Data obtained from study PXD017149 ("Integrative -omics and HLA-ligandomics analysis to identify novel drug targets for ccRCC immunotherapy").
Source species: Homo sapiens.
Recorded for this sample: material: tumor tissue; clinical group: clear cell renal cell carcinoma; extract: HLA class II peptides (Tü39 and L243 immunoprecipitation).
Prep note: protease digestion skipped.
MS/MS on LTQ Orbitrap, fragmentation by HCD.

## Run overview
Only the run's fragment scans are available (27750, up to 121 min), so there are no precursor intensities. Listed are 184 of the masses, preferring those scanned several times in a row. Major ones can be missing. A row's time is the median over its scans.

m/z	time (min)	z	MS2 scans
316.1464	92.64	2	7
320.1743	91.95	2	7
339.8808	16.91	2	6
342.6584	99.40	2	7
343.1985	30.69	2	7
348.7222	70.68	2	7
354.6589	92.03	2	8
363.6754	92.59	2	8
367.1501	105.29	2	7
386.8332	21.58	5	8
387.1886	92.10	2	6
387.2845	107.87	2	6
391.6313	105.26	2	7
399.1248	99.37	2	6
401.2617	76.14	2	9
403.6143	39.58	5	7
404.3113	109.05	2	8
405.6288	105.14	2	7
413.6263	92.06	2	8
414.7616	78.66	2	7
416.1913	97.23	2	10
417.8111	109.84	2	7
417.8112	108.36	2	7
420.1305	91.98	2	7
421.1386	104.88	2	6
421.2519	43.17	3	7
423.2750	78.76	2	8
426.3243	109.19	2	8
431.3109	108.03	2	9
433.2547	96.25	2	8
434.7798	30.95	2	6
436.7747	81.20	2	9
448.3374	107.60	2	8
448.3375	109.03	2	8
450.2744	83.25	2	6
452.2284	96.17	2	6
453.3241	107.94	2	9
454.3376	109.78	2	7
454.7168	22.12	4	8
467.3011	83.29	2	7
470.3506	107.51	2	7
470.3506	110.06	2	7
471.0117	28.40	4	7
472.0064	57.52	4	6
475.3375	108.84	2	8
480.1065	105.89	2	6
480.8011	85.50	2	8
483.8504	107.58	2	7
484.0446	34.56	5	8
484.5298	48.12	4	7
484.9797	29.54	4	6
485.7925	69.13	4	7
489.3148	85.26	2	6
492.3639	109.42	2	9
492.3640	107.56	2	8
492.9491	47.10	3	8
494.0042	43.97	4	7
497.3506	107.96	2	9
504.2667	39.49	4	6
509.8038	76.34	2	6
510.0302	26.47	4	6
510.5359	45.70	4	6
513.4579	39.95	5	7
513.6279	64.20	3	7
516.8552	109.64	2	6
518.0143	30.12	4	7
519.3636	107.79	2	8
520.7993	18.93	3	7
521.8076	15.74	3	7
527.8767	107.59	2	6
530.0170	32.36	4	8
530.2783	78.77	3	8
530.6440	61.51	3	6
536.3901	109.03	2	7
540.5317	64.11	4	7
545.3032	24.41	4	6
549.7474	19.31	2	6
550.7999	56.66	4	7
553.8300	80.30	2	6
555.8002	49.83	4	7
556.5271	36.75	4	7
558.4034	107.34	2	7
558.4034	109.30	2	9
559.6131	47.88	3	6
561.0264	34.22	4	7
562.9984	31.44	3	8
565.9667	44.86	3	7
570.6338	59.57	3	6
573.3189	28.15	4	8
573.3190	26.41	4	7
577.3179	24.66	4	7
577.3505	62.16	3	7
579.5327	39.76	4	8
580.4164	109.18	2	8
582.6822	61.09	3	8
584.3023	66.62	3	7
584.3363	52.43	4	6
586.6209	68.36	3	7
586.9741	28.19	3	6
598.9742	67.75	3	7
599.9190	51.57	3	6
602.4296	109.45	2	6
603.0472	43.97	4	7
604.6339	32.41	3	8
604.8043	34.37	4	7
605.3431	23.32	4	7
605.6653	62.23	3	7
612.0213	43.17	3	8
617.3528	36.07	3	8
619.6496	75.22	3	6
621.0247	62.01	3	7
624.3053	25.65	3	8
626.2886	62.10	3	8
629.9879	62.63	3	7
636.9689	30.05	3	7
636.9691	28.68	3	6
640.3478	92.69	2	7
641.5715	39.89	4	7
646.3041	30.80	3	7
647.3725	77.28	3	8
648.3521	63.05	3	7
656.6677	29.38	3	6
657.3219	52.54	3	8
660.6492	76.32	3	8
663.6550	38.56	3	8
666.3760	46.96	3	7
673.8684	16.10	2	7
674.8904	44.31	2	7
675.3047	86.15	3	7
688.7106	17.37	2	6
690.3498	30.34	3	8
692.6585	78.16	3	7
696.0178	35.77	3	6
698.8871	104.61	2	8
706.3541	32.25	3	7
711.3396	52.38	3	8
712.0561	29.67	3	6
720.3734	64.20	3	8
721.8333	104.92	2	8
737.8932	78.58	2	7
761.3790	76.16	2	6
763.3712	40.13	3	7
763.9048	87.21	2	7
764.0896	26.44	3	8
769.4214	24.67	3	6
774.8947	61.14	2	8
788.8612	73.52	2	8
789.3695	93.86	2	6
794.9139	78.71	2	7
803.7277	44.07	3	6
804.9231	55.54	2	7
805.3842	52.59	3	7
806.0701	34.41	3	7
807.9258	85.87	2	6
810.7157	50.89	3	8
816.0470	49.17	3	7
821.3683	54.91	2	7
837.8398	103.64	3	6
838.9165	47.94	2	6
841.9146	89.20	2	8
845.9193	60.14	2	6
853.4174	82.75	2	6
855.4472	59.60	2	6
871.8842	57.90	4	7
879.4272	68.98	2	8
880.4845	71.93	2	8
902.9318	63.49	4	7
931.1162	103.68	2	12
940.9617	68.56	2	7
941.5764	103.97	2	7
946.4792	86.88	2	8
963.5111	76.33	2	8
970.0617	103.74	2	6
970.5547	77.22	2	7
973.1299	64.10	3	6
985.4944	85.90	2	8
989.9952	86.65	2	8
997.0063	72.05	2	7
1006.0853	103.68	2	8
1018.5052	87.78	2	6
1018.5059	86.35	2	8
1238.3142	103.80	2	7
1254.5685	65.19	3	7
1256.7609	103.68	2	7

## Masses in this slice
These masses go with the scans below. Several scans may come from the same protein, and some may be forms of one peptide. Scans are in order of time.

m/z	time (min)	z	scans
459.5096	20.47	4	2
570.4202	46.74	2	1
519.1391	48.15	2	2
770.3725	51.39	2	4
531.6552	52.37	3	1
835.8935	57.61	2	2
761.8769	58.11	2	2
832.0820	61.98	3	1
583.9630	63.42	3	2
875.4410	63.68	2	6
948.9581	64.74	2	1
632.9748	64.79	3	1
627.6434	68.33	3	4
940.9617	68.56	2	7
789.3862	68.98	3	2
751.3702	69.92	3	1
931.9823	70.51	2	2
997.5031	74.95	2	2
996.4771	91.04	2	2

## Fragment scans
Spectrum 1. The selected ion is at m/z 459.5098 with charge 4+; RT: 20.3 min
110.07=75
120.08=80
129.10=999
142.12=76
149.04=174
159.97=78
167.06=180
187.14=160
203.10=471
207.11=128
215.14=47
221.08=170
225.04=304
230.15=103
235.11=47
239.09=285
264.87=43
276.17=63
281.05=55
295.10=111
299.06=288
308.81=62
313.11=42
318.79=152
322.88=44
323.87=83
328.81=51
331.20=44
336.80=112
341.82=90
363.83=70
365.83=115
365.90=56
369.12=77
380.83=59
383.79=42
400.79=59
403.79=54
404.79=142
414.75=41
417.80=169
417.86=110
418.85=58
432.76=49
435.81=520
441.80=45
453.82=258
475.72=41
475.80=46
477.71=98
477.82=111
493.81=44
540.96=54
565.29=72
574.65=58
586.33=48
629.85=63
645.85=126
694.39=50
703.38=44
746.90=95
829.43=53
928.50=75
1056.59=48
Sequence: LTKSFSGKKGHVSFKPS
Conf.: firm, 99%
Source protein: Inter-alpha-trypsin inhibitor heavy chain H3 (ITIH3, Q06033)
Marked peaks:
| m/z | ion |
|---|---|
| 203.10 | y2 +PS |
| 331.20 | y3 +K |
| 565.29 | y5 +SF |
| 629.85 | y12^2 |
| 703.38 | y13^2 +F |
| 746.90 | y14^2 +S |
| 540.96 | y15^3 +K |
| 574.65 | y16^3 +T |
| 215.14 | b2 +LT |
| 586.33 | b11^2 |
| 187.14 | a2 |
| 110.07 | H immonium |
| 120.08 | F immonium |

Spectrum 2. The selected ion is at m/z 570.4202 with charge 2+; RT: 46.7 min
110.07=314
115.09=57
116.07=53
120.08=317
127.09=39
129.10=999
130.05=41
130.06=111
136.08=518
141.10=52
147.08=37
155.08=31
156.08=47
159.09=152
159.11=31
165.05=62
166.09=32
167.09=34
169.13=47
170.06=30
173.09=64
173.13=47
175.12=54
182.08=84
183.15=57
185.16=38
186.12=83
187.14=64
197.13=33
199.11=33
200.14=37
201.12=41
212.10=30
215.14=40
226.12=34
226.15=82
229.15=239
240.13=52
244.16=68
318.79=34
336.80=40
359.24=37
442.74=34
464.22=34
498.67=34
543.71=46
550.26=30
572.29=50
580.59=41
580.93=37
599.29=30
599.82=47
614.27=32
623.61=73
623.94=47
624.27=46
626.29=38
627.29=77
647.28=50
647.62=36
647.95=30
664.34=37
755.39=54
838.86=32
Sequence: unidentified

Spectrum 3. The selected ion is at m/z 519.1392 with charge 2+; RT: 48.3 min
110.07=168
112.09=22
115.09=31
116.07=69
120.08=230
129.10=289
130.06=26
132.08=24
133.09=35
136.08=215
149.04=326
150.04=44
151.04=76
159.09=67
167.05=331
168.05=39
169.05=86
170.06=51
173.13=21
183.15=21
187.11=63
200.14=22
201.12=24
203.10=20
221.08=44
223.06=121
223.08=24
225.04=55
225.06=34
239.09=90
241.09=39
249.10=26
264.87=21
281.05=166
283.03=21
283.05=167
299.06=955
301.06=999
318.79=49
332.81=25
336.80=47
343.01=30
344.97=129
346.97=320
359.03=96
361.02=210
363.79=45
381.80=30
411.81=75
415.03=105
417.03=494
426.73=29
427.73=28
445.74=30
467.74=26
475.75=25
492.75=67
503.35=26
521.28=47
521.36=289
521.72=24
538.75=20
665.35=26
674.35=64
Sequence: no confident match

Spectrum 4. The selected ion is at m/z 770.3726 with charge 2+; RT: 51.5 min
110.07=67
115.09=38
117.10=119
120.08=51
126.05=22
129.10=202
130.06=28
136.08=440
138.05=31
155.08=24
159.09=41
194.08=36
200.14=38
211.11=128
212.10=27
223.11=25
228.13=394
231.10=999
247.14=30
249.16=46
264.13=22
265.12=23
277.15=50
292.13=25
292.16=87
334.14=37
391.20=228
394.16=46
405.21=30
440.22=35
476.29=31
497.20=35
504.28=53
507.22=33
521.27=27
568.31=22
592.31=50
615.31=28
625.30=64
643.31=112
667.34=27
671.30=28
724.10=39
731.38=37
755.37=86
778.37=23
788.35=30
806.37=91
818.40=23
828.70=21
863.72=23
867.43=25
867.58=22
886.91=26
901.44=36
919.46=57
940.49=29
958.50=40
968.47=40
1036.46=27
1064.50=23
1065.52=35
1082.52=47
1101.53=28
Sequence: VQYIYKYTSYPD
Conf.: firm, 99%
Source protein: Tumor necrosis factor ligand superfamily member 10 (TNFSF10, P50591)
Marked peaks:
| m/z | ion |
|---|---|
| 231.10 | y2 +PD |
| 394.16 | y3 +Y |
| 1036.46 | y8 |
| 228.13 | b2 +VQ |
| 391.20 | b3 +Y |
| 504.28 | b4 +I |
| 667.34 | b5 +Y |
| 958.50 | b7 +KY |
| 211.11 | b2-NH3 |
| 940.49 | b7-H2O |
| 521.27 | b8-H2O^2 |
| 200.14 | a2 |
| 476.29 | a4 |
| 249.16 | internal YI-CO |
| 264.13 | internal QY-CO |
| 265.12 | internal YT |
| 277.15 | internal YI |
| 292.13 | internal QY |
| 292.16 | internal YK |
| 405.21 | internal QYI |
| 440.22 | internal YIY |
| 568.31 | internal YIYK |
| 136.08 | Y immonium |

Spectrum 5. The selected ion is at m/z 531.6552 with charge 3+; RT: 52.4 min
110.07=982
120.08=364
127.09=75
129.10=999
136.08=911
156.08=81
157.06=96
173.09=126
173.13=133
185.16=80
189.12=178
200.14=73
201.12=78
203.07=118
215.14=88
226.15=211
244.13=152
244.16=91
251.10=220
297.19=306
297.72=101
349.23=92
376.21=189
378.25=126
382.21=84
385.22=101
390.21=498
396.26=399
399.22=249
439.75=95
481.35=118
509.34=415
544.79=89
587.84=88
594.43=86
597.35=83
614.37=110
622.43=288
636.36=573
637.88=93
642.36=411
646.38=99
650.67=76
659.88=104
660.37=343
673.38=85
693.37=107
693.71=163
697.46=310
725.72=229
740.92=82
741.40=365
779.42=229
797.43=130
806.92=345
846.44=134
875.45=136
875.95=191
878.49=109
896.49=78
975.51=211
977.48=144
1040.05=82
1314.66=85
Sequence: EAKAFLHVPAKVIIG
Conf.: good, 90%
Source protein: Nidogen-1 (NID1, P14543)
Marked peaks:
| m/z | ion |
|---|---|
| 189.12 | y2 +IG |
| 697.46 | y7 |
| 349.23 | y7^2 |
| 660.37 | b6 |
| 797.43 | b7 +H |
| 399.22 | b7^2 |
| 896.49 | b8 +V |
| 646.38 | b12^2 |
| 382.21 | b4-H2O |
| 642.36 | b6-H2O |
| 779.42 | b7-H2O |
| 390.21 | b7-H2O^2 |
| 878.49 | b8-H2O |
| 439.75 | b8-H2O^2 |
| 587.84 | b11-H2O^2 |
| 173.09 | a2 |
| 297.19 | internal PAK |
| 396.26 | internal VPAK |
| 509.34 | internal PAKVI |
| 622.43 | internal PAKVII |
| 110.07 | H immonium |
| 120.08 | F immonium |

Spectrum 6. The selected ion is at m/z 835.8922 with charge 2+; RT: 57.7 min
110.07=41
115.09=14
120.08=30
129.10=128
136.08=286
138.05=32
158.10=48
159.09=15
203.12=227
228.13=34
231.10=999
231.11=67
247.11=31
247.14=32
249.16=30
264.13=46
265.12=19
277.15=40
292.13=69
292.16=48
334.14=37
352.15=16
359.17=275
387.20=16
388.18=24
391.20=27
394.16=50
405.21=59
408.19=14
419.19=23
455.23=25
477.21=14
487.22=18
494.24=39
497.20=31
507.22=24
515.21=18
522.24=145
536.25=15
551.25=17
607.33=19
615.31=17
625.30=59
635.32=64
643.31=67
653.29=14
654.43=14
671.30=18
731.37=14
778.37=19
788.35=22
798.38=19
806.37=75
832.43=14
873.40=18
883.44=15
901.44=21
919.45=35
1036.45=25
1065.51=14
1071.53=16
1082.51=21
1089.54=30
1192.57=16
Compared with scan 4, the neutral mass is about 131.04 Da heavier. The peaks in common include scan 4's y2, y3 and y8. Moved by the same mass: scan 4's b2 to 359.17 (b3 here), b3 to 522.24 (b4 here), b4 to 635.32 (b5 here), b5 to 798.38 (b6 here), b7 to 1089.54 (b8 here).
Sequence: MVQYIYKYTSYPD
Conf.: firm, 99%
Source protein: Tumor necrosis factor ligand superfamily member 10 (TNFSF10, P50591)
Marked peaks:
| m/z | ion |
|---|---|
| 231.10 | y2 +PD |
| 394.16 | y3 +Y |
| 873.40 | y7 |
| 1036.45 | y8 +Y |
| 231.11 | b2 +MV |
| 359.17 | b3 +Q |
| 522.24 | b4 +Y |
| 635.32 | b5 +I |
| 798.38 | b6 +Y |
| 1089.54 | b8 +KY |
| 455.23 | b7-NH3^2 |
| 1071.53 | b8-H2O |
| 203.12 | a2 |
| 494.24 | a4 |
| 228.13 | internal VQ |
| 247.11 | internal YT-H2O |
| 249.16 | internal YI-CO |
| 264.13 | internal QY-CO |
| 265.12 | internal YT |
| 277.15 | internal YI |
| 292.13 | internal QY |
| 292.16 | internal YK |
| 334.14 | internal YTS-H2O |
| 352.15 | internal YTS |
| 391.20 | internal VQY |
| 405.21 | internal QYI |
| 515.21 | internal YTSY |
| 136.08 | Y immonium |

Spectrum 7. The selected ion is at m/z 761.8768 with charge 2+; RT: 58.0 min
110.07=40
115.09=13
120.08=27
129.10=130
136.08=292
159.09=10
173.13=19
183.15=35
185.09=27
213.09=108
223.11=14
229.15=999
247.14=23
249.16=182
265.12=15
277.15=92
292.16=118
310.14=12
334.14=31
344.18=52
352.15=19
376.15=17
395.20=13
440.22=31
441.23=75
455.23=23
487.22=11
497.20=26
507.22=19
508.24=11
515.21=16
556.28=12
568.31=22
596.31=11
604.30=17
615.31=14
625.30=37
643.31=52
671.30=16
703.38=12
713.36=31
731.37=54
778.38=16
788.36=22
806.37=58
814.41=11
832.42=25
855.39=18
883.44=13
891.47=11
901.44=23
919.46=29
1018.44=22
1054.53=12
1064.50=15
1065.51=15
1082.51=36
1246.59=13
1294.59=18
Sequence: YIYKYTSYPDPI
Conf.: firm, 99%
Source protein: Tumor necrosis factor ligand superfamily member 10 (TNFSF10, P50591)
Marked peaks:
| m/z | ion |
|---|---|
| 229.15 | y2 +PI |
| 344.18 | y3 +D |
| 441.23 | y4 +P |
| 604.30 | y5 +Y |
| 1246.59 | y10 |
| 277.15 | b2 +YI |
| 440.22 | b3 +Y |
| 568.31 | b4 +K |
| 731.37 | b5 +Y |
| 832.42 | b6 +T |
| 919.46 | b7 +S |
| 1082.51 | b8 +Y |
| 1294.59 | b10 +PD |
| 713.36 | b5-H2O |
| 814.41 | b6-H2O |
| 901.44 | b7-H2O |
| 1064.50 | b8-H2O |
| 249.16 | a2 |
| 703.38 | a5 |
| 1054.53 | a8 |
| 185.09 | internal PD-CO |
| 213.09 | internal PD |
| 265.12 | internal YT |
| 292.16 | internal YK |
| 310.14 | internal PDP |
| 334.14 | internal YTS-H2O |
| 352.15 | internal YTS |
| 376.15 | internal YPD |
| 455.23 | internal YKY |
| 515.21 | internal YTSY |
| 556.28 | internal YKYT |
| 136.08 | Y immonium |
| 1065.51 | b8-H2O iso1 |

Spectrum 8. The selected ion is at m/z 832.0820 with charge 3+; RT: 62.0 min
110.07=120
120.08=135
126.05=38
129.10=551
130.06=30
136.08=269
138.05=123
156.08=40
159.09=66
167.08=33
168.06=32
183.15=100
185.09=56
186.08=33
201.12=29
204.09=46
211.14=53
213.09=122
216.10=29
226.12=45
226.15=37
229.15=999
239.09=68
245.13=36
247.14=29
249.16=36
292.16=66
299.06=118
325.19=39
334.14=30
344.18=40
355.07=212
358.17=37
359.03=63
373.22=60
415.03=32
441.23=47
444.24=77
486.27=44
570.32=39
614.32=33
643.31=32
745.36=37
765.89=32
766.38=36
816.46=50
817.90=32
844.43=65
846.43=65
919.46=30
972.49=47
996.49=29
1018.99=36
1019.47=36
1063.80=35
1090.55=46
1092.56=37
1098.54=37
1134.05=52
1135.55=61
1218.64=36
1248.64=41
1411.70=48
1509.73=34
Relative to scan 7, this peptide measures about 971.49 Da heavier. Recurring here: that scan's y2, y3 and y4. Moved by the same mass: that scan's b2 to 1248.64 (b10 here), b3 to 1411.70 (b11 here).
Sequence: KNDKQMVQYIYKYTSYPDPI
Conf.: firm, 99%
Source protein: Tumor necrosis factor ligand superfamily member 10 (TNFSF10, P50591)
Marked peaks:
| m/z | ion |
|---|---|
| 229.15 | y2 +PI |
| 344.18 | y3 +D |
| 441.23 | y4 +P |
| 358.17 | b3 +KND |
| 486.27 | b4 +K |
| 614.32 | b5 +Q |
| 745.36 | b6 +M |
| 844.43 | b7 +V |
| 972.49 | b8 +Q |
| 1135.55 | b9 +Y |
| 1248.64 | b10 +I |
| 1411.70 | b11 +Y |
| 211.14 | y2-H2O |
| 226.12 | b2-NH3 |
| 1018.99 | b16-NH3^2 |
| 136.08 | Y immonium |

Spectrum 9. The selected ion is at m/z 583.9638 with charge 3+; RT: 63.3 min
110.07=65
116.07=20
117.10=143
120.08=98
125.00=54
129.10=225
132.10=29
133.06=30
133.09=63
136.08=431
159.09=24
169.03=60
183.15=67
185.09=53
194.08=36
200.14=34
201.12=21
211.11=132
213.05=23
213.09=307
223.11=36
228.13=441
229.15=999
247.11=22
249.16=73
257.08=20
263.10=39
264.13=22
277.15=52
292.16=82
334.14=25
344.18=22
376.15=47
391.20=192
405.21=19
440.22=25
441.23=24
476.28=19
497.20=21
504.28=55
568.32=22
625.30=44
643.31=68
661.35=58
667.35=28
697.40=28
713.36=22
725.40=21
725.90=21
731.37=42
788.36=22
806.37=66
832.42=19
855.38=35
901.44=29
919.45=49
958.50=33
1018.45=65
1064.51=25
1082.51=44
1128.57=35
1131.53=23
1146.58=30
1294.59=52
Compared with scan 4, this peptide measures about 210.14 Da heavier. Shared peaks include scan 4's b2, b3, b4, b5 and b7. Shifted by that mass: that scan's y2 to 441.23 (y4 here).
Sequence: VQYIYKYTSYPDPI
Conf.: firm, 99%
Source protein: Tumor necrosis factor ligand superfamily member 10 (TNFSF10, P50591)
Marked peaks:
| m/z | ion |
|---|---|
| 132.10 | y1 +I |
| 229.15 | y2 +P |
| 344.18 | y3 +D |
| 441.23 | y4 +P |
| 228.13 | b2 +VQ |
| 391.20 | b3 +Y |
| 504.28 | b4 +I |
| 667.35 | b5 +Y |
| 958.50 | b7 +KY |
| 1146.58 | b9 +TS |
| 211.11 | b2-NH3 |
| 1128.57 | b9-H2O |
| 200.14 | a2 |
| 476.28 | a4 |
| 185.09 | internal PD-CO |
| 213.09 | internal PD |
| 249.16 | internal YI-CO |
| 277.15 | internal YI |
| 292.16 | internal YK |
| 376.15 | internal YPD |
| 405.21 | internal QYI |
| 440.22 | internal YIY |
| 136.08 | Y immonium |

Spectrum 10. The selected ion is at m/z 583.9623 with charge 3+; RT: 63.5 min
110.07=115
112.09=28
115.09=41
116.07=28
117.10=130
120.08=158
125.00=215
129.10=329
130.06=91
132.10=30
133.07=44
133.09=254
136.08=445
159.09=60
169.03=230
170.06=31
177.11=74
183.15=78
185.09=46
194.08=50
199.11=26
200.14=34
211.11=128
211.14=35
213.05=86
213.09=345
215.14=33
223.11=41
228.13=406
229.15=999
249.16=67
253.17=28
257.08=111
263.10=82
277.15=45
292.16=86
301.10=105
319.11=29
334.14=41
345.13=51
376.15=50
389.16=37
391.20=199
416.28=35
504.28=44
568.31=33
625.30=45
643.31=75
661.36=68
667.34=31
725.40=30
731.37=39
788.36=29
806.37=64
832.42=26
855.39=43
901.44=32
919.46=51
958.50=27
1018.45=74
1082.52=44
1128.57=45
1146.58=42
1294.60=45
The same precursor as scan 9 and at about the same time. Recurring here: that scan's b2, b3, b4, b5, b7, b9, y1 and y2.
Sequence: VQYIYKYTSYPDPI
Conf.: firm, 99%
Source protein: Tumor necrosis factor ligand superfamily member 10 (TNFSF10, P50591)
Marked peaks:
| m/z | ion |
|---|---|
| 132.10 | y1 +I |
| 229.15 | y2 +P |
| 228.13 | b2 +VQ |
| 391.20 | b3 +Y |
| 504.28 | b4 +I |
| 667.34 | b5 +Y |
| 958.50 | b7 +KY |
| 1146.58 | b9 +TS |
| 211.14 | y2-H2O |
| 211.11 | b2-NH3 |
| 1128.57 | b9-H2O |
| 200.14 | a2 |
| 376.15 | internal YPD |
| 568.31 | internal YIYK |
| 136.08 | Y immonium |

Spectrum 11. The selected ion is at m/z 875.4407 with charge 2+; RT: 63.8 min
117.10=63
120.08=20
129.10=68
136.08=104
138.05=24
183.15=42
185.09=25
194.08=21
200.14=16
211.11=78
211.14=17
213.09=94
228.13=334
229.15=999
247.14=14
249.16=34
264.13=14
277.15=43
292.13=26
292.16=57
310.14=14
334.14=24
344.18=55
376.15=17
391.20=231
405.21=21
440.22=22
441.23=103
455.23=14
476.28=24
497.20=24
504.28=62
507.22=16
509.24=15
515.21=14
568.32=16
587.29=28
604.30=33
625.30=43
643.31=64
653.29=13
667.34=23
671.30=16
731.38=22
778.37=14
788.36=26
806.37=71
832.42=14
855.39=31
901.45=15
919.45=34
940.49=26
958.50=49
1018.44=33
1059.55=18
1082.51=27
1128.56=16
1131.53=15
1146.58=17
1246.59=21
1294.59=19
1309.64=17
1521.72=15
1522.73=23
The same neutral mass as scan 10, at another charge and at about the same time. Recurring here: that scan's b2, b3, b4, b5, b7, b9 and y2.
Sequence: VQYIYKYTSYPDPI
Conf.: firm, 99%
Source protein: Tumor necrosis factor ligand superfamily member 10 (TNFSF10, P50591)
Marked peaks:
| m/z | ion |
|---|---|
| 229.15 | y2 +PI |
| 344.18 | y3 +D |
| 441.23 | y4 +P |
| 604.30 | y5 +Y |
| 1246.59 | y10 |
| 1522.73 | y12 +YI |
| 228.13 | b2 +VQ |
| 391.20 | b3 +Y |
| 504.28 | b4 +I |
| 667.34 | b5 +Y |
| 958.50 | b7 +KY |
| 1059.55 | b8 +T |
| 1146.58 | b9 +S |
| 1309.64 | b10 +Y |
| 1521.72 | b12 +PD |
| 211.14 | y2-H2O |
| 211.11 | b2-NH3 |
| 940.49 | b7-H2O |
| 1128.56 | b9-H2O |
| 200.14 | a2 |
| 476.28 | a4 |
| 185.09 | internal PD-CO |
| 213.09 | internal PD |
| 249.16 | internal YI-CO |
| 264.13 | internal QY-CO |
| 277.15 | internal YI |
| 292.13 | internal QY |
| 292.16 | internal YK |
| 310.14 | internal PDP |
| 376.15 | internal YPD |
| 405.21 | internal QYI |
| 440.22 | internal YIY |
| 455.23 | internal YKY |
| 515.21 | internal YTSY |
| 136.08 | Y immonium |

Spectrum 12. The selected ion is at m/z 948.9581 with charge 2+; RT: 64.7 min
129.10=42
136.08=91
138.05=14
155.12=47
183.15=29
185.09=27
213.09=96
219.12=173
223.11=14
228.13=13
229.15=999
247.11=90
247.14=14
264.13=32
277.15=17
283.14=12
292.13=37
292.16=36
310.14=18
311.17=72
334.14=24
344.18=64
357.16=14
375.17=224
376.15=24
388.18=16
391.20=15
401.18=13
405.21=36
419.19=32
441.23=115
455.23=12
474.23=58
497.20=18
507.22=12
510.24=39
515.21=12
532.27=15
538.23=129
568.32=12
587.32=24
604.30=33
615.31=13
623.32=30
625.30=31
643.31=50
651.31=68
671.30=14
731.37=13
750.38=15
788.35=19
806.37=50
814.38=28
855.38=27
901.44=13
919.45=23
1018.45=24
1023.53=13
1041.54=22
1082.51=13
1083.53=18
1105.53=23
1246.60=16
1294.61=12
Against scan 9, the neutral mass is about 147.03 Da heavier. The peaks in common include scan 9's y2, y3 and y4. Moved by the same mass: that scan's b2 to 375.17 (b3 here), b3 to 538.23 (b4 here), b4 to 651.31 (b5 here), b5 to 814.38 (b6 here), b7 to 1105.53 (b8 here).
Sequence: M[+15.9949]VQYIYKYTSYPDPI
Conf.: firm, 99%
Source protein: Tumor necrosis factor ligand superfamily member 10 (TNFSF10, P50591)
Marked peaks:
| m/z | ion |
|---|---|
| 229.15 | y2 +PI |
| 344.18 | y3 +D |
| 441.23 | y4 +P |
| 604.30 | y5 +Y |
| 1083.53 | y9 |
| 1246.60 | y10 +Y |
| 247.11 | b2 +M[+15.9949]V |
| 375.17 | b3 +Q |
| 538.23 | b4 +Y |
| 651.31 | b5 +I |
| 814.38 | b6 +Y |
| 1105.53 | b8 +KY |
| 311.17 | b3-CH4SO |
| 357.16 | b3-H2O |
| 474.23 | b4-CH4SO |
| 587.32 | b5-CH4SO |
| 750.38 | b6-CH4SO |
| 1041.54 | b8-CH4SO |
| 219.12 | a2 |
| 510.24 | a4 |
| 623.32 | a5 |
| 185.09 | internal PD-CO |
| 213.09 | internal PD |
| 228.13 | internal VQ |
| 264.13 | internal QY-CO |
| 277.15 | internal YI |
| 292.13 | internal QY |
| 292.16 | internal YK |
| 310.14 | internal PDP |
| 376.15 | internal YPD |
| 391.20 | internal VQY |
| 405.21 | internal QYI |
| 455.23 | internal YKY |
| 515.21 | internal YTSY |
| 136.08 | Y immonium |

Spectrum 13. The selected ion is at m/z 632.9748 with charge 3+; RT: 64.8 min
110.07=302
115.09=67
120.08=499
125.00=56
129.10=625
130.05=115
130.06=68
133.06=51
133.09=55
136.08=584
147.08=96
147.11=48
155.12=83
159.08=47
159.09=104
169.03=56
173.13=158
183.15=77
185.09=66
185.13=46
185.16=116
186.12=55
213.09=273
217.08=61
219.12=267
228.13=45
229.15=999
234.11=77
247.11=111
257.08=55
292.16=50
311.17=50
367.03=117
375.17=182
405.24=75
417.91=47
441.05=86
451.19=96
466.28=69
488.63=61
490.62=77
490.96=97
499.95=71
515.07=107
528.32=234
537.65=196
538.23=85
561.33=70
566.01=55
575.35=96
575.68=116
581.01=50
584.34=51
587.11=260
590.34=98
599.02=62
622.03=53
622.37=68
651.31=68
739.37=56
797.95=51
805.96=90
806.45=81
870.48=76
The same neutral mass as scan 12, in a different charge state and at about the same time. Recurring here: that scan's b2, b3, b4, b5 and y2.
Sequence: M[+15.9949]VQYIYKYTSYPDPI
Conf.: good, 90%
Source protein: Tumor necrosis factor ligand superfamily member 10 (TNFSF10, P50591)
Marked peaks:
| m/z | ion |
|---|---|
| 229.15 | y2 +PI |
| 247.11 | b2 +M[+15.9949]V |
| 375.17 | b3 +Q |
| 538.23 | b4 +Y |
| 651.31 | b5 +I |
| 311.17 | b3-CH4SO |
| 219.12 | a2 |
| 136.08 | Y immonium |

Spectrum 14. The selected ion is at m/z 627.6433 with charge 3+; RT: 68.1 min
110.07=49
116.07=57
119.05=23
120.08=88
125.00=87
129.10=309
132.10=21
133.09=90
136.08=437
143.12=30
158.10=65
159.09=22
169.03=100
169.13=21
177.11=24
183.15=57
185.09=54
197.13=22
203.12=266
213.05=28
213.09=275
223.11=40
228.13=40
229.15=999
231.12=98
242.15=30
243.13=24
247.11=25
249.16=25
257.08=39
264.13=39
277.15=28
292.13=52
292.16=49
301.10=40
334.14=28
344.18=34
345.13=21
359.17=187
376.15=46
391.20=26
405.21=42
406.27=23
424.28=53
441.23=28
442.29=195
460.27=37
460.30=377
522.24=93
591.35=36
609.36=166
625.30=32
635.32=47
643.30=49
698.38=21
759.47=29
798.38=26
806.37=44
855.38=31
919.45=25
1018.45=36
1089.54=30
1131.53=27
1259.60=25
Against scan 12, this peptide measures about 15.99 Da lighter. Shared peaks include that scan's y2, y3 and y4. Shifted by that mass: scan 12's b2 to 231.12, b3 to 359.17, b4 to 522.24, b5 to 635.32, b6 to 798.38.
Sequence: MVQYIYKYTSYPDPI
Conf.: firm, 99%
Source protein: Tumor necrosis factor ligand superfamily member 10 (TNFSF10, P50591)
Marked peaks:
| m/z | ion |
|---|---|
| 132.10 | y1 +I |
| 229.15 | y2 +P |
| 344.18 | y3 +D |
| 441.23 | y4 +P |
| 231.12 | b2 +MV |
| 359.17 | b3 +Q |
| 522.24 | b4 +Y |
| 635.32 | b5 +I |
| 798.38 | b6 +Y |
| 1089.54 | b8 +KY |
| 1259.60 | b10-H2O |
| 203.12 | a2 |
| 185.09 | internal PD-CO |
| 213.09 | internal PD |
| 228.13 | internal VQ |
| 249.16 | internal YI-CO |
| 264.13 | internal QY-CO |
| 277.15 | internal YI |
| 292.13 | internal QY |
| 292.16 | internal YK |
| 376.15 | internal YPD |
| 391.20 | internal VQY |
| 405.21 | internal QYI |
| 136.08 | Y immonium |

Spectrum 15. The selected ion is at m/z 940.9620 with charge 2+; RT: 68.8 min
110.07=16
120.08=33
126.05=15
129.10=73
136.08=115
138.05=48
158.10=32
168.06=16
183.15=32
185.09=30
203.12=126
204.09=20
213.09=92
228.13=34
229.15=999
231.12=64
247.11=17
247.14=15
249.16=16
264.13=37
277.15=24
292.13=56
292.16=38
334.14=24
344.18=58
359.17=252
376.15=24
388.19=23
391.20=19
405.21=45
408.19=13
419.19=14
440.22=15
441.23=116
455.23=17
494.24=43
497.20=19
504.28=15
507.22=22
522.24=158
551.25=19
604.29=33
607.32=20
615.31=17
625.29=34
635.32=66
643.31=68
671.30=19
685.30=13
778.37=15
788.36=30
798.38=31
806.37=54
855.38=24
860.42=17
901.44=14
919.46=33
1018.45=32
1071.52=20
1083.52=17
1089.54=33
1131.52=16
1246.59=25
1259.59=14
Same neutral mass as scan 14, in a different charge state. Recurring here: scan 14's b3, b4, b5, b6, b8, y2, y3 and y4.
Sequence: MVQYIYKYTSYPDPI
Conf.: firm, 99%
Source protein: Tumor necrosis factor ligand superfamily member 10 (TNFSF10, P50591)
Marked peaks:
| m/z | ion |
|---|---|
| 229.15 | y2 +PI |
| 344.18 | y3 +D |
| 441.23 | y4 +P |
| 604.29 | y5 +Y |
| 1083.52 | y9 |
| 1246.59 | y10 +Y |
| 231.12 | b2 +MV |
| 359.17 | b3 +Q |
| 522.24 | b4 +Y |
| 635.32 | b5 +I |
| 798.38 | b6 +Y |
| 1089.54 | b8 +KY |
| 455.23 | b7-NH3^2 |
| 1071.52 | b8-H2O |
| 203.12 | a2 |
| 494.24 | a4 |
| 607.32 | a5 |
| 185.09 | internal PD-CO |
| 213.09 | internal PD |
| 228.13 | internal VQ |
| 249.16 | internal YI-CO |
| 264.13 | internal QY-CO |
| 277.15 | internal YI |
| 292.13 | internal QY |
| 292.16 | internal YK |
| 376.15 | internal YPD |
| 391.20 | internal VQY |
| 405.21 | internal QYI |
| 440.22 | internal YIY |
| 504.28 | internal VQYI |
| 136.08 | Y immonium |

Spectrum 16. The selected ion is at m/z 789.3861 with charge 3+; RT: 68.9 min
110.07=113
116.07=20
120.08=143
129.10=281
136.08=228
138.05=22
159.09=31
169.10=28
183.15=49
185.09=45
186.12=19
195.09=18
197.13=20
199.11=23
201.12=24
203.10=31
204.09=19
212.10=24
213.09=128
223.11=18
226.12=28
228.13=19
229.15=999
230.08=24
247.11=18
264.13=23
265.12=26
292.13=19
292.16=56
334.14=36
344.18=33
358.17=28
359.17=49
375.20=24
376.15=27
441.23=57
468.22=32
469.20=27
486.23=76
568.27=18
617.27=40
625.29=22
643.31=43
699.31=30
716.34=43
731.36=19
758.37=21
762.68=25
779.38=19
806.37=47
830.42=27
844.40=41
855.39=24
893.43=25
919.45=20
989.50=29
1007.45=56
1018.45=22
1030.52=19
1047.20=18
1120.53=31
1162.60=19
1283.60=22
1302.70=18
Against scan 8, the neutral mass is about 128.09 Da lighter. Shared peaks include scan 8's y2, y3 and y4. Moved by the same mass: scan 8's b4 to 358.17 (b3 here), b5 to 486.23 (b4 here), b6 to 617.27 (b5 here), b7 to 716.34 (b6 here), b8 to 844.40 (b7 here).
Sequence: NDKQMVQYIYKYTSYPDPI
Conf.: firm, 99%
Source protein: Tumor necrosis factor ligand superfamily member 10 (TNFSF10, P50591)
Marked peaks:
| m/z | ion |
|---|---|
| 229.15 | y2 +PI |
| 344.18 | y3 +D |
| 441.23 | y4 +P |
| 230.08 | b2 +ND |
| 358.17 | b3 +K |
| 486.23 | b4 +Q |
| 617.27 | b5 +M |
| 716.34 | b6 +V |
| 844.40 | b7 +Q |
| 1007.45 | b8 +Y |
| 1120.53 | b9 +I |
| 1283.60 | b10 +Y |
| 468.22 | b4-H2O |
| 469.20 | b4-NH3 |
| 699.31 | b6-NH3 |
| 779.38 | b12-NH3^2 |
| 185.09 | internal PD-CO |
| 213.09 | internal PD |
| 228.13 | internal VQ |
| 247.11 | internal YT-H2O |
| 264.13 | internal QY-CO |
| 265.12 | internal YT |
| 292.13 | internal QY |
| 292.16 | internal YK |
| 359.17 | internal QMV |
| 376.15 | internal YPD |
| 136.08 | Y immonium |

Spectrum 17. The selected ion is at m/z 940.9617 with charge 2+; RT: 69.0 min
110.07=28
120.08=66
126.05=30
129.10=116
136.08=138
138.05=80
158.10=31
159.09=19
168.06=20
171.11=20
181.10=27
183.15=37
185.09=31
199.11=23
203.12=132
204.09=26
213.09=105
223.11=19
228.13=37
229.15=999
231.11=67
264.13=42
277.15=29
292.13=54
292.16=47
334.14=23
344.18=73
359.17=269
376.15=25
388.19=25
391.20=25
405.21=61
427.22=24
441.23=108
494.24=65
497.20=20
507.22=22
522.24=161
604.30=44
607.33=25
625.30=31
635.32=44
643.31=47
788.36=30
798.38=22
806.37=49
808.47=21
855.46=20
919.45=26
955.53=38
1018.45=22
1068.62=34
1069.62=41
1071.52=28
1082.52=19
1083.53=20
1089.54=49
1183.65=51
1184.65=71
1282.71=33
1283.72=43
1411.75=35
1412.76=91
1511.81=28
Same precursor as scan 15 and at about the same time. Recurring here: scan 15's b5, b6, b8, y2, y3, y4, y5 and y9.
Sequence: MVQYIYKYTSYPDPI
Conf.: firm, 99%
Source protein: Tumor necrosis factor ligand superfamily member 10 (TNFSF10, P50591)
Marked peaks:
| m/z | ion |
|---|---|
| 229.15 | y2 +PI |
| 344.18 | y3 +D |
| 441.23 | y4 +P |
| 604.30 | y5 +Y |
| 1083.53 | y9 |
| 231.11 | b2 +MV |
| 359.17 | b3 +Q |
| 522.24 | b4 +Y |
| 635.32 | b5 +I |
| 798.38 | b6 +Y |
| 1089.54 | b8 +KY |
| 1071.52 | b8-H2O |
| 203.12 | a2 |
| 494.24 | a4 |
| 607.33 | a5 |
| 185.09 | internal PD-CO |
| 213.09 | internal PD |
| 228.13 | internal VQ |
| 264.13 | internal QY-CO |
| 277.15 | internal YI |
| 292.13 | internal QY |
| 292.16 | internal YK |
| 376.15 | internal YPD |
| 391.20 | internal VQY |
| 405.21 | internal QYI |
| 136.08 | Y immonium |

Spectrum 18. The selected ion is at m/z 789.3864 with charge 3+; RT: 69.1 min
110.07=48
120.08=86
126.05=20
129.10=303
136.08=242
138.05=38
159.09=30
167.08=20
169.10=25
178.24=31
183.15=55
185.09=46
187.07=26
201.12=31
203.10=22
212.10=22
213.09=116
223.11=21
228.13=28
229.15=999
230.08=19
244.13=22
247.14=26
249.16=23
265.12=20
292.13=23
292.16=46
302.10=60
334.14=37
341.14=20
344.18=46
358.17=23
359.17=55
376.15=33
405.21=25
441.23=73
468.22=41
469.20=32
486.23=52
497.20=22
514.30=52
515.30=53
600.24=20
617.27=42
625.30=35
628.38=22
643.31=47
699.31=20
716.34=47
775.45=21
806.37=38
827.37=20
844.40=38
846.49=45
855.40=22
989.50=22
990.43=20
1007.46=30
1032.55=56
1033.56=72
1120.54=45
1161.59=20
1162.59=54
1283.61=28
The same precursor as scan 16 and at about the same time. Shared peaks include scan 16's b6, b7, b8, b9, b10, y2, y3 and y4.
Sequence: NDKQMVQYIYKYTSYPDPI
Conf.: firm, 99%
Source protein: Tumor necrosis factor ligand superfamily member 10 (TNFSF10, P50591)
Marked peaks:
| m/z | ion |
|---|---|
| 229.15 | y2 +PI |
| 344.18 | y3 +D |
| 441.23 | y4 +P |
| 230.08 | b2 +ND |
| 358.17 | b3 +K |
| 486.23 | b4 +Q |
| 617.27 | b5 +M |
| 716.34 | b6 +V |
| 844.40 | b7 +Q |
| 1007.46 | b8 +Y |
| 1120.54 | b9 +I |
| 1283.61 | b10 +Y |
| 341.14 | b3-NH3 |
| 468.22 | b4-H2O |
| 469.20 | b4-NH3 |
| 600.24 | b5-NH3 |
| 699.31 | b6-NH3 |
| 827.37 | b7-NH3 |
| 990.43 | b8-NH3 |
| 185.09 | internal PD-CO |
| 213.09 | internal PD |
| 228.13 | internal VQ |
| 244.13 | internal DK |
| 265.12 | internal YT |
| 292.13 | internal QY |
| 292.16 | internal YK |
| 359.17 | internal QMV |
| 376.15 | internal YPD |
| 405.21 | internal QYI |
| 136.08 | Y immonium |

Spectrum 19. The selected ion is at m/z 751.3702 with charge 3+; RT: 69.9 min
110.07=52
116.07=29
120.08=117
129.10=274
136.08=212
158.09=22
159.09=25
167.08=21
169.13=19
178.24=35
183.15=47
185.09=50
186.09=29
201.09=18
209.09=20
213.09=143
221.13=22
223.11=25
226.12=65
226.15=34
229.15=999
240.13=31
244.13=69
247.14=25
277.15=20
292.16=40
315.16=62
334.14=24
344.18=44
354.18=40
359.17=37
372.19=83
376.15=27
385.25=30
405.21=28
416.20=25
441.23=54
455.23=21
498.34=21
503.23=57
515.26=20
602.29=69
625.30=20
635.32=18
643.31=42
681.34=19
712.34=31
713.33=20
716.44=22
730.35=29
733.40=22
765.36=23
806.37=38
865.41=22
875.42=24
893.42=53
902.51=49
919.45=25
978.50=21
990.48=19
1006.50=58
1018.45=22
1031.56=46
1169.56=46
Against scan 16, this peptide measures about 114.05 Da lighter. Shared peaks include scan 16's y2, y3 and y4. Moved by the same mass: scan 16's b3 to 244.13 (b2 here), b4 to 372.19 (b3 here), b5 to 503.23 (b4 here), b6 to 602.29 (b5 here), b7 to 730.35 (b6 here).
Sequence: DKQMVQYIYKYTSYPDPI
Conf.: firm, 99%
Source protein: Tumor necrosis factor ligand superfamily member 10 (TNFSF10, P50591)
Marked peaks:
| m/z | ion |
|---|---|
| 229.15 | y2 +PI |
| 344.18 | y3 +D |
| 441.23 | y4 +P |
| 244.13 | b2 +DK |
| 372.19 | b3 +Q |
| 503.23 | b4 +M |
| 602.29 | b5 +V |
| 730.35 | b6 +Q |
| 893.42 | b7 +Y |
| 1006.50 | b8 +I |
| 1169.56 | b9 +Y |
| 226.12 | b2-H2O |
| 354.18 | b3-H2O |
| 712.34 | b6-H2O |
| 978.50 | a8 |
| 185.09 | internal PD-CO |
| 213.09 | internal PD |
| 277.15 | internal YI |
| 292.16 | internal YK |
| 359.17 | internal QMV |
| 376.15 | internal YPD |
| 405.21 | internal QYI |
| 455.23 | internal YKY |
| 136.08 | Y immonium |
Probably co-isolated: GADDLEGEAFLPLR, 2+, precursor 751.88. Ions: y3 385.25, y4 498.34, y6 716.44, y8 902.51

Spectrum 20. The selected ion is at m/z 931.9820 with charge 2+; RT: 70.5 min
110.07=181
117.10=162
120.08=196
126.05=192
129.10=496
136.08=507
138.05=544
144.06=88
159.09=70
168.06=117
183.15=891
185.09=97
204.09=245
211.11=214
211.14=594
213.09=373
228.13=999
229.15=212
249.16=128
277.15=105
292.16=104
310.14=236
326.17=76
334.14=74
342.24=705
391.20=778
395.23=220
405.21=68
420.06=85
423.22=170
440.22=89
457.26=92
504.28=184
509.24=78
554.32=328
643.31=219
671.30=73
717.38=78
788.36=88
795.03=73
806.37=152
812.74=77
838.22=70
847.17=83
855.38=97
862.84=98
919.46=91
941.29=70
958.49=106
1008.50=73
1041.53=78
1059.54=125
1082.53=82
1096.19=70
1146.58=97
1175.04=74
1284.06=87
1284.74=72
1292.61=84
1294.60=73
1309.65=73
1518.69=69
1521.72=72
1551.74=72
Against scan 9, this peptide measures about 113.08 Da heavier. The peaks in common include scan 9's b2, b3, b4, b7 and b9. Shifted by that mass: scan 9's y2 to 342.24 (y3 here), y3 to 457.26 (y4 here), y4 to 554.32 (y5 here).
Sequence: VQYIYKYTSYPDPIL
Conf.: firm, 99%
Source protein: Tumor necrosis factor ligand superfamily member 10 (TNFSF10, P50591)
Marked peaks:
| m/z | ion |
|---|---|
| 342.24 | y3 +PIL |
| 457.26 | y4 +D |
| 554.32 | y5 +P |
| 717.38 | y6 +Y |
| 228.13 | b2 +VQ |
| 391.20 | b3 +Y |
| 504.28 | b4 +I |
| 958.49 | b7 +YKY |
| 1059.54 | b8 +T |
| 1146.58 | b9 +S |
| 1309.65 | b10 +Y |
| 1521.72 | b12 +PD |
| 211.11 | b2-NH3 |
| 1041.53 | b8-H2O |
| 1292.61 | b10-NH3 |
| 310.14 | internal PDP |
| 326.17 | internal DPI |
| 405.21 | internal QYI |
| 423.22 | internal PDPI |
| 440.22 | internal YIY |
| 136.08 | Y immonium |

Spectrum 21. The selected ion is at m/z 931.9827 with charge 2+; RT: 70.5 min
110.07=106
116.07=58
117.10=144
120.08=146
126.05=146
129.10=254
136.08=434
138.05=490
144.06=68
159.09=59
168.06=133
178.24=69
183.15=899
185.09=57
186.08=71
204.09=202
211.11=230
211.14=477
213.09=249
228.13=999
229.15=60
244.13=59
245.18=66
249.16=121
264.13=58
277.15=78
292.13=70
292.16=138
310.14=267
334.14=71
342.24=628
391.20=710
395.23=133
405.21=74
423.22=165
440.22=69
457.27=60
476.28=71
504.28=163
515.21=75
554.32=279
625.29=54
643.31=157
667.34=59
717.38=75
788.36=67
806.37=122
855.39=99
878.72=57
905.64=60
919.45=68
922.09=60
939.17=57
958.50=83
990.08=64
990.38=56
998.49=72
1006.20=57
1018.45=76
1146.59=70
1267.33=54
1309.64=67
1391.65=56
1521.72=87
Same precursor as scan 20 and at about the same time. Shared peaks include that scan's b7, b9, b10, b12, y3, y4, y5 and y6.
Sequence: VQYIYKYTSYPDPIL
Conf.: firm, 99%
Source protein: Tumor necrosis factor ligand superfamily member 10 (TNFSF10, P50591)
Marked peaks:
| m/z | ion |
|---|---|
| 245.18 | y2 +IL |
| 342.24 | y3 +P |
| 457.27 | y4 +D |
| 554.32 | y5 +P |
| 717.38 | y6 +Y |
| 228.13 | b2 +VQ |
| 391.20 | b3 +Y |
| 504.28 | b4 +I |
| 667.34 | b5 +Y |
| 958.50 | b7 +KY |
| 1146.59 | b9 +TS |
| 1309.64 | b10 +Y |
| 1521.72 | b12 +PD |
| 211.11 | b2-NH3 |
| 476.28 | a4 |
| 310.14 | internal PDP |
| 405.21 | internal QYI |
| 423.22 | internal PDPI |
| 440.22 | internal YIY |
| 136.08 | Y immonium |

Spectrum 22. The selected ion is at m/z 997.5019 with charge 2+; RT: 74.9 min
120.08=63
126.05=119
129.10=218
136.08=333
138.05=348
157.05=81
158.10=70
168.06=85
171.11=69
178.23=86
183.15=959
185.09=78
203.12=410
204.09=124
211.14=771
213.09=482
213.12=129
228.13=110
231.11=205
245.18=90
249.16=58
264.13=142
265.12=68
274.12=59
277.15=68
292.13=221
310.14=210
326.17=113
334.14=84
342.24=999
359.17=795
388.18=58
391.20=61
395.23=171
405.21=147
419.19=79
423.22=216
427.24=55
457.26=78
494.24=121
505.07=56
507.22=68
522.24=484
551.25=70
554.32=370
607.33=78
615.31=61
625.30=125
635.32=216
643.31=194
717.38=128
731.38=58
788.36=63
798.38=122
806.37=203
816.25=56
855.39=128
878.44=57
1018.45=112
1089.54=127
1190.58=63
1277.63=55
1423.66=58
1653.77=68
Relative to scan 15, this peptide measures about 113.08 Da heavier. Shared peaks include that scan's b2, b3, b4, b5, b6 and b8. Moved by the same mass: that scan's y2 to 342.24 (y3 here), y3 to 457.26 (y4 here), y4 to 554.32 (y5 here), y5 to 717.38 (y6 here).
Sequence: MVQYIYKYTSYPDPIL
Conf.: firm, 99%
Source protein: Tumor necrosis factor ligand superfamily member 10 (TNFSF10, P50591)
Marked peaks:
| m/z | ion |
|---|---|
| 245.18 | y2 +IL |
| 342.24 | y3 +P |
| 457.26 | y4 +D |
| 554.32 | y5 +P |
| 717.38 | y6 +Y |
| 231.11 | b2 +MV |
| 359.17 | b3 +Q |
| 522.24 | b4 +Y |
| 635.32 | b5 +I |
| 798.38 | b6 +Y |
| 1089.54 | b8 +KY |
| 1190.58 | b9 +T |
| 1423.66 | b11-NH3 |
| 203.12 | a2 |
| 494.24 | a4 |
| 607.33 | a5 |
| 310.14 | internal PDP |
| 326.17 | internal DPI |
| 391.20 | internal VQY |
| 405.21 | internal QYI |
| 423.22 | internal PDPI |
| 136.08 | Y immonium |

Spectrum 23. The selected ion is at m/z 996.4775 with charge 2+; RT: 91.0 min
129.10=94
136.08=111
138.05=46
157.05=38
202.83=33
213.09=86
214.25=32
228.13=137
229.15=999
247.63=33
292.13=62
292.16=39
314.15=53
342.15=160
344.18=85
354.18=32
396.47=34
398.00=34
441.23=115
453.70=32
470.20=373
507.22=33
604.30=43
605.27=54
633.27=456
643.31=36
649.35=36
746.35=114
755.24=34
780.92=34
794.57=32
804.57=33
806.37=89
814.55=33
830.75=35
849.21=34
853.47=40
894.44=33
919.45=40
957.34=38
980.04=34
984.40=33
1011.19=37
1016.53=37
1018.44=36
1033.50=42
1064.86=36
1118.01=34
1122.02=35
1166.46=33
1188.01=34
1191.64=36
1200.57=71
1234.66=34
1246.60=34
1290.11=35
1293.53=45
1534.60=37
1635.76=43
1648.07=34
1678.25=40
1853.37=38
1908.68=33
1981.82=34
Relative to scan 15, this peptide measures about 111.03 Da heavier. The peaks in common include scan 15's y2, y3, y4, y5 and y10. Moved by the same mass: scan 15's b2 to 342.15 (b3 here), b3 to 470.20 (b4 here), b4 to 633.27 (b5 here), b5 to 746.35 (b6 here), b8 to 1200.57 (b9 here).
Sequence: [-17.0265]-QMVQYIYKYTSYPDPI
Conf.: firm, 99%
Source protein: Tumor necrosis factor ligand superfamily member 10 (TNFSF10, P50591)
Marked peaks:
| m/z | ion |
|---|---|
| 229.15 | y2 +PI |
| 344.18 | y3 +D |
| 441.23 | y4 +P |
| 604.30 | y5 +Y |
| 1246.60 | y10 |
| 342.15 | b3 +[-17.0265]-QMV |
| 470.20 | b4 +Q |
| 633.27 | b5 +Y |
| 746.35 | b6 +I |
| 1200.57 | b9 +YKY |
| 314.15 | a3 |
| 605.27 | a5 |
| 213.09 | internal PD |
| 228.13 | internal VQ |
| 292.13 | internal QY |
| 292.16 | internal YK |
| 136.08 | Y immonium |

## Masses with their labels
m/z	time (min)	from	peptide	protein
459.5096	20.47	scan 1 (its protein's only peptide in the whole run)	LTKSFSGKKGHVSFKPS	ITIH3 (rests on one peptide)
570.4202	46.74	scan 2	unknown	-
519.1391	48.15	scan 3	unknown	-
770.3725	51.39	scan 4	VQYIYKYTSYPD	TNFSF10
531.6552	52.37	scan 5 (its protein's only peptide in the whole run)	EAKAFLHVPAKVIIG	NID1 (rests on one peptide)
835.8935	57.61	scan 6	MVQYIYKYTSYPD	TNFSF10
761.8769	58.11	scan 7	YIYKYTSYPDPI	TNFSF10
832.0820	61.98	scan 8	KNDKQMVQYIYKYTSYPDPI	TNFSF10
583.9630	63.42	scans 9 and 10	VQYIYKYTSYPDPI	TNFSF10
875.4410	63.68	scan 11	VQYIYKYTSYPDPI	TNFSF10
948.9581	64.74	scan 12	M[+15.9949]VQYIYKYTSYPDPI	TNFSF10
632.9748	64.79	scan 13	M[+15.9949]VQYIYKYTSYPDPI	TNFSF10
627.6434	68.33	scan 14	MVQYIYKYTSYPDPI	TNFSF10
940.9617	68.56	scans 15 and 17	MVQYIYKYTSYPDPI	TNFSF10
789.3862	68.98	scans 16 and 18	NDKQMVQYIYKYTSYPDPI	TNFSF10
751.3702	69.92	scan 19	DKQMVQYIYKYTSYPDPI	TNFSF10
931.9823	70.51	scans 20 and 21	VQYIYKYTSYPDPIL	TNFSF10
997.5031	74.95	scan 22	MVQYIYKYTSYPDPIL	TNFSF10
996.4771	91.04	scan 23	[-17.0265]-QMVQYIYKYTSYPDPI	TNFSF10

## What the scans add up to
- Scans 4, 6, 7, 8, 9, 10, 11, 12, 13, 14, 15, 16, 17, 18, 19, 20, 21, 22 and 23: 11 peptides of Tumor necrosis factor ligand superfamily member 10 (TNFSF10, P50591). These scans cover residues 201-221 of its 281 residues.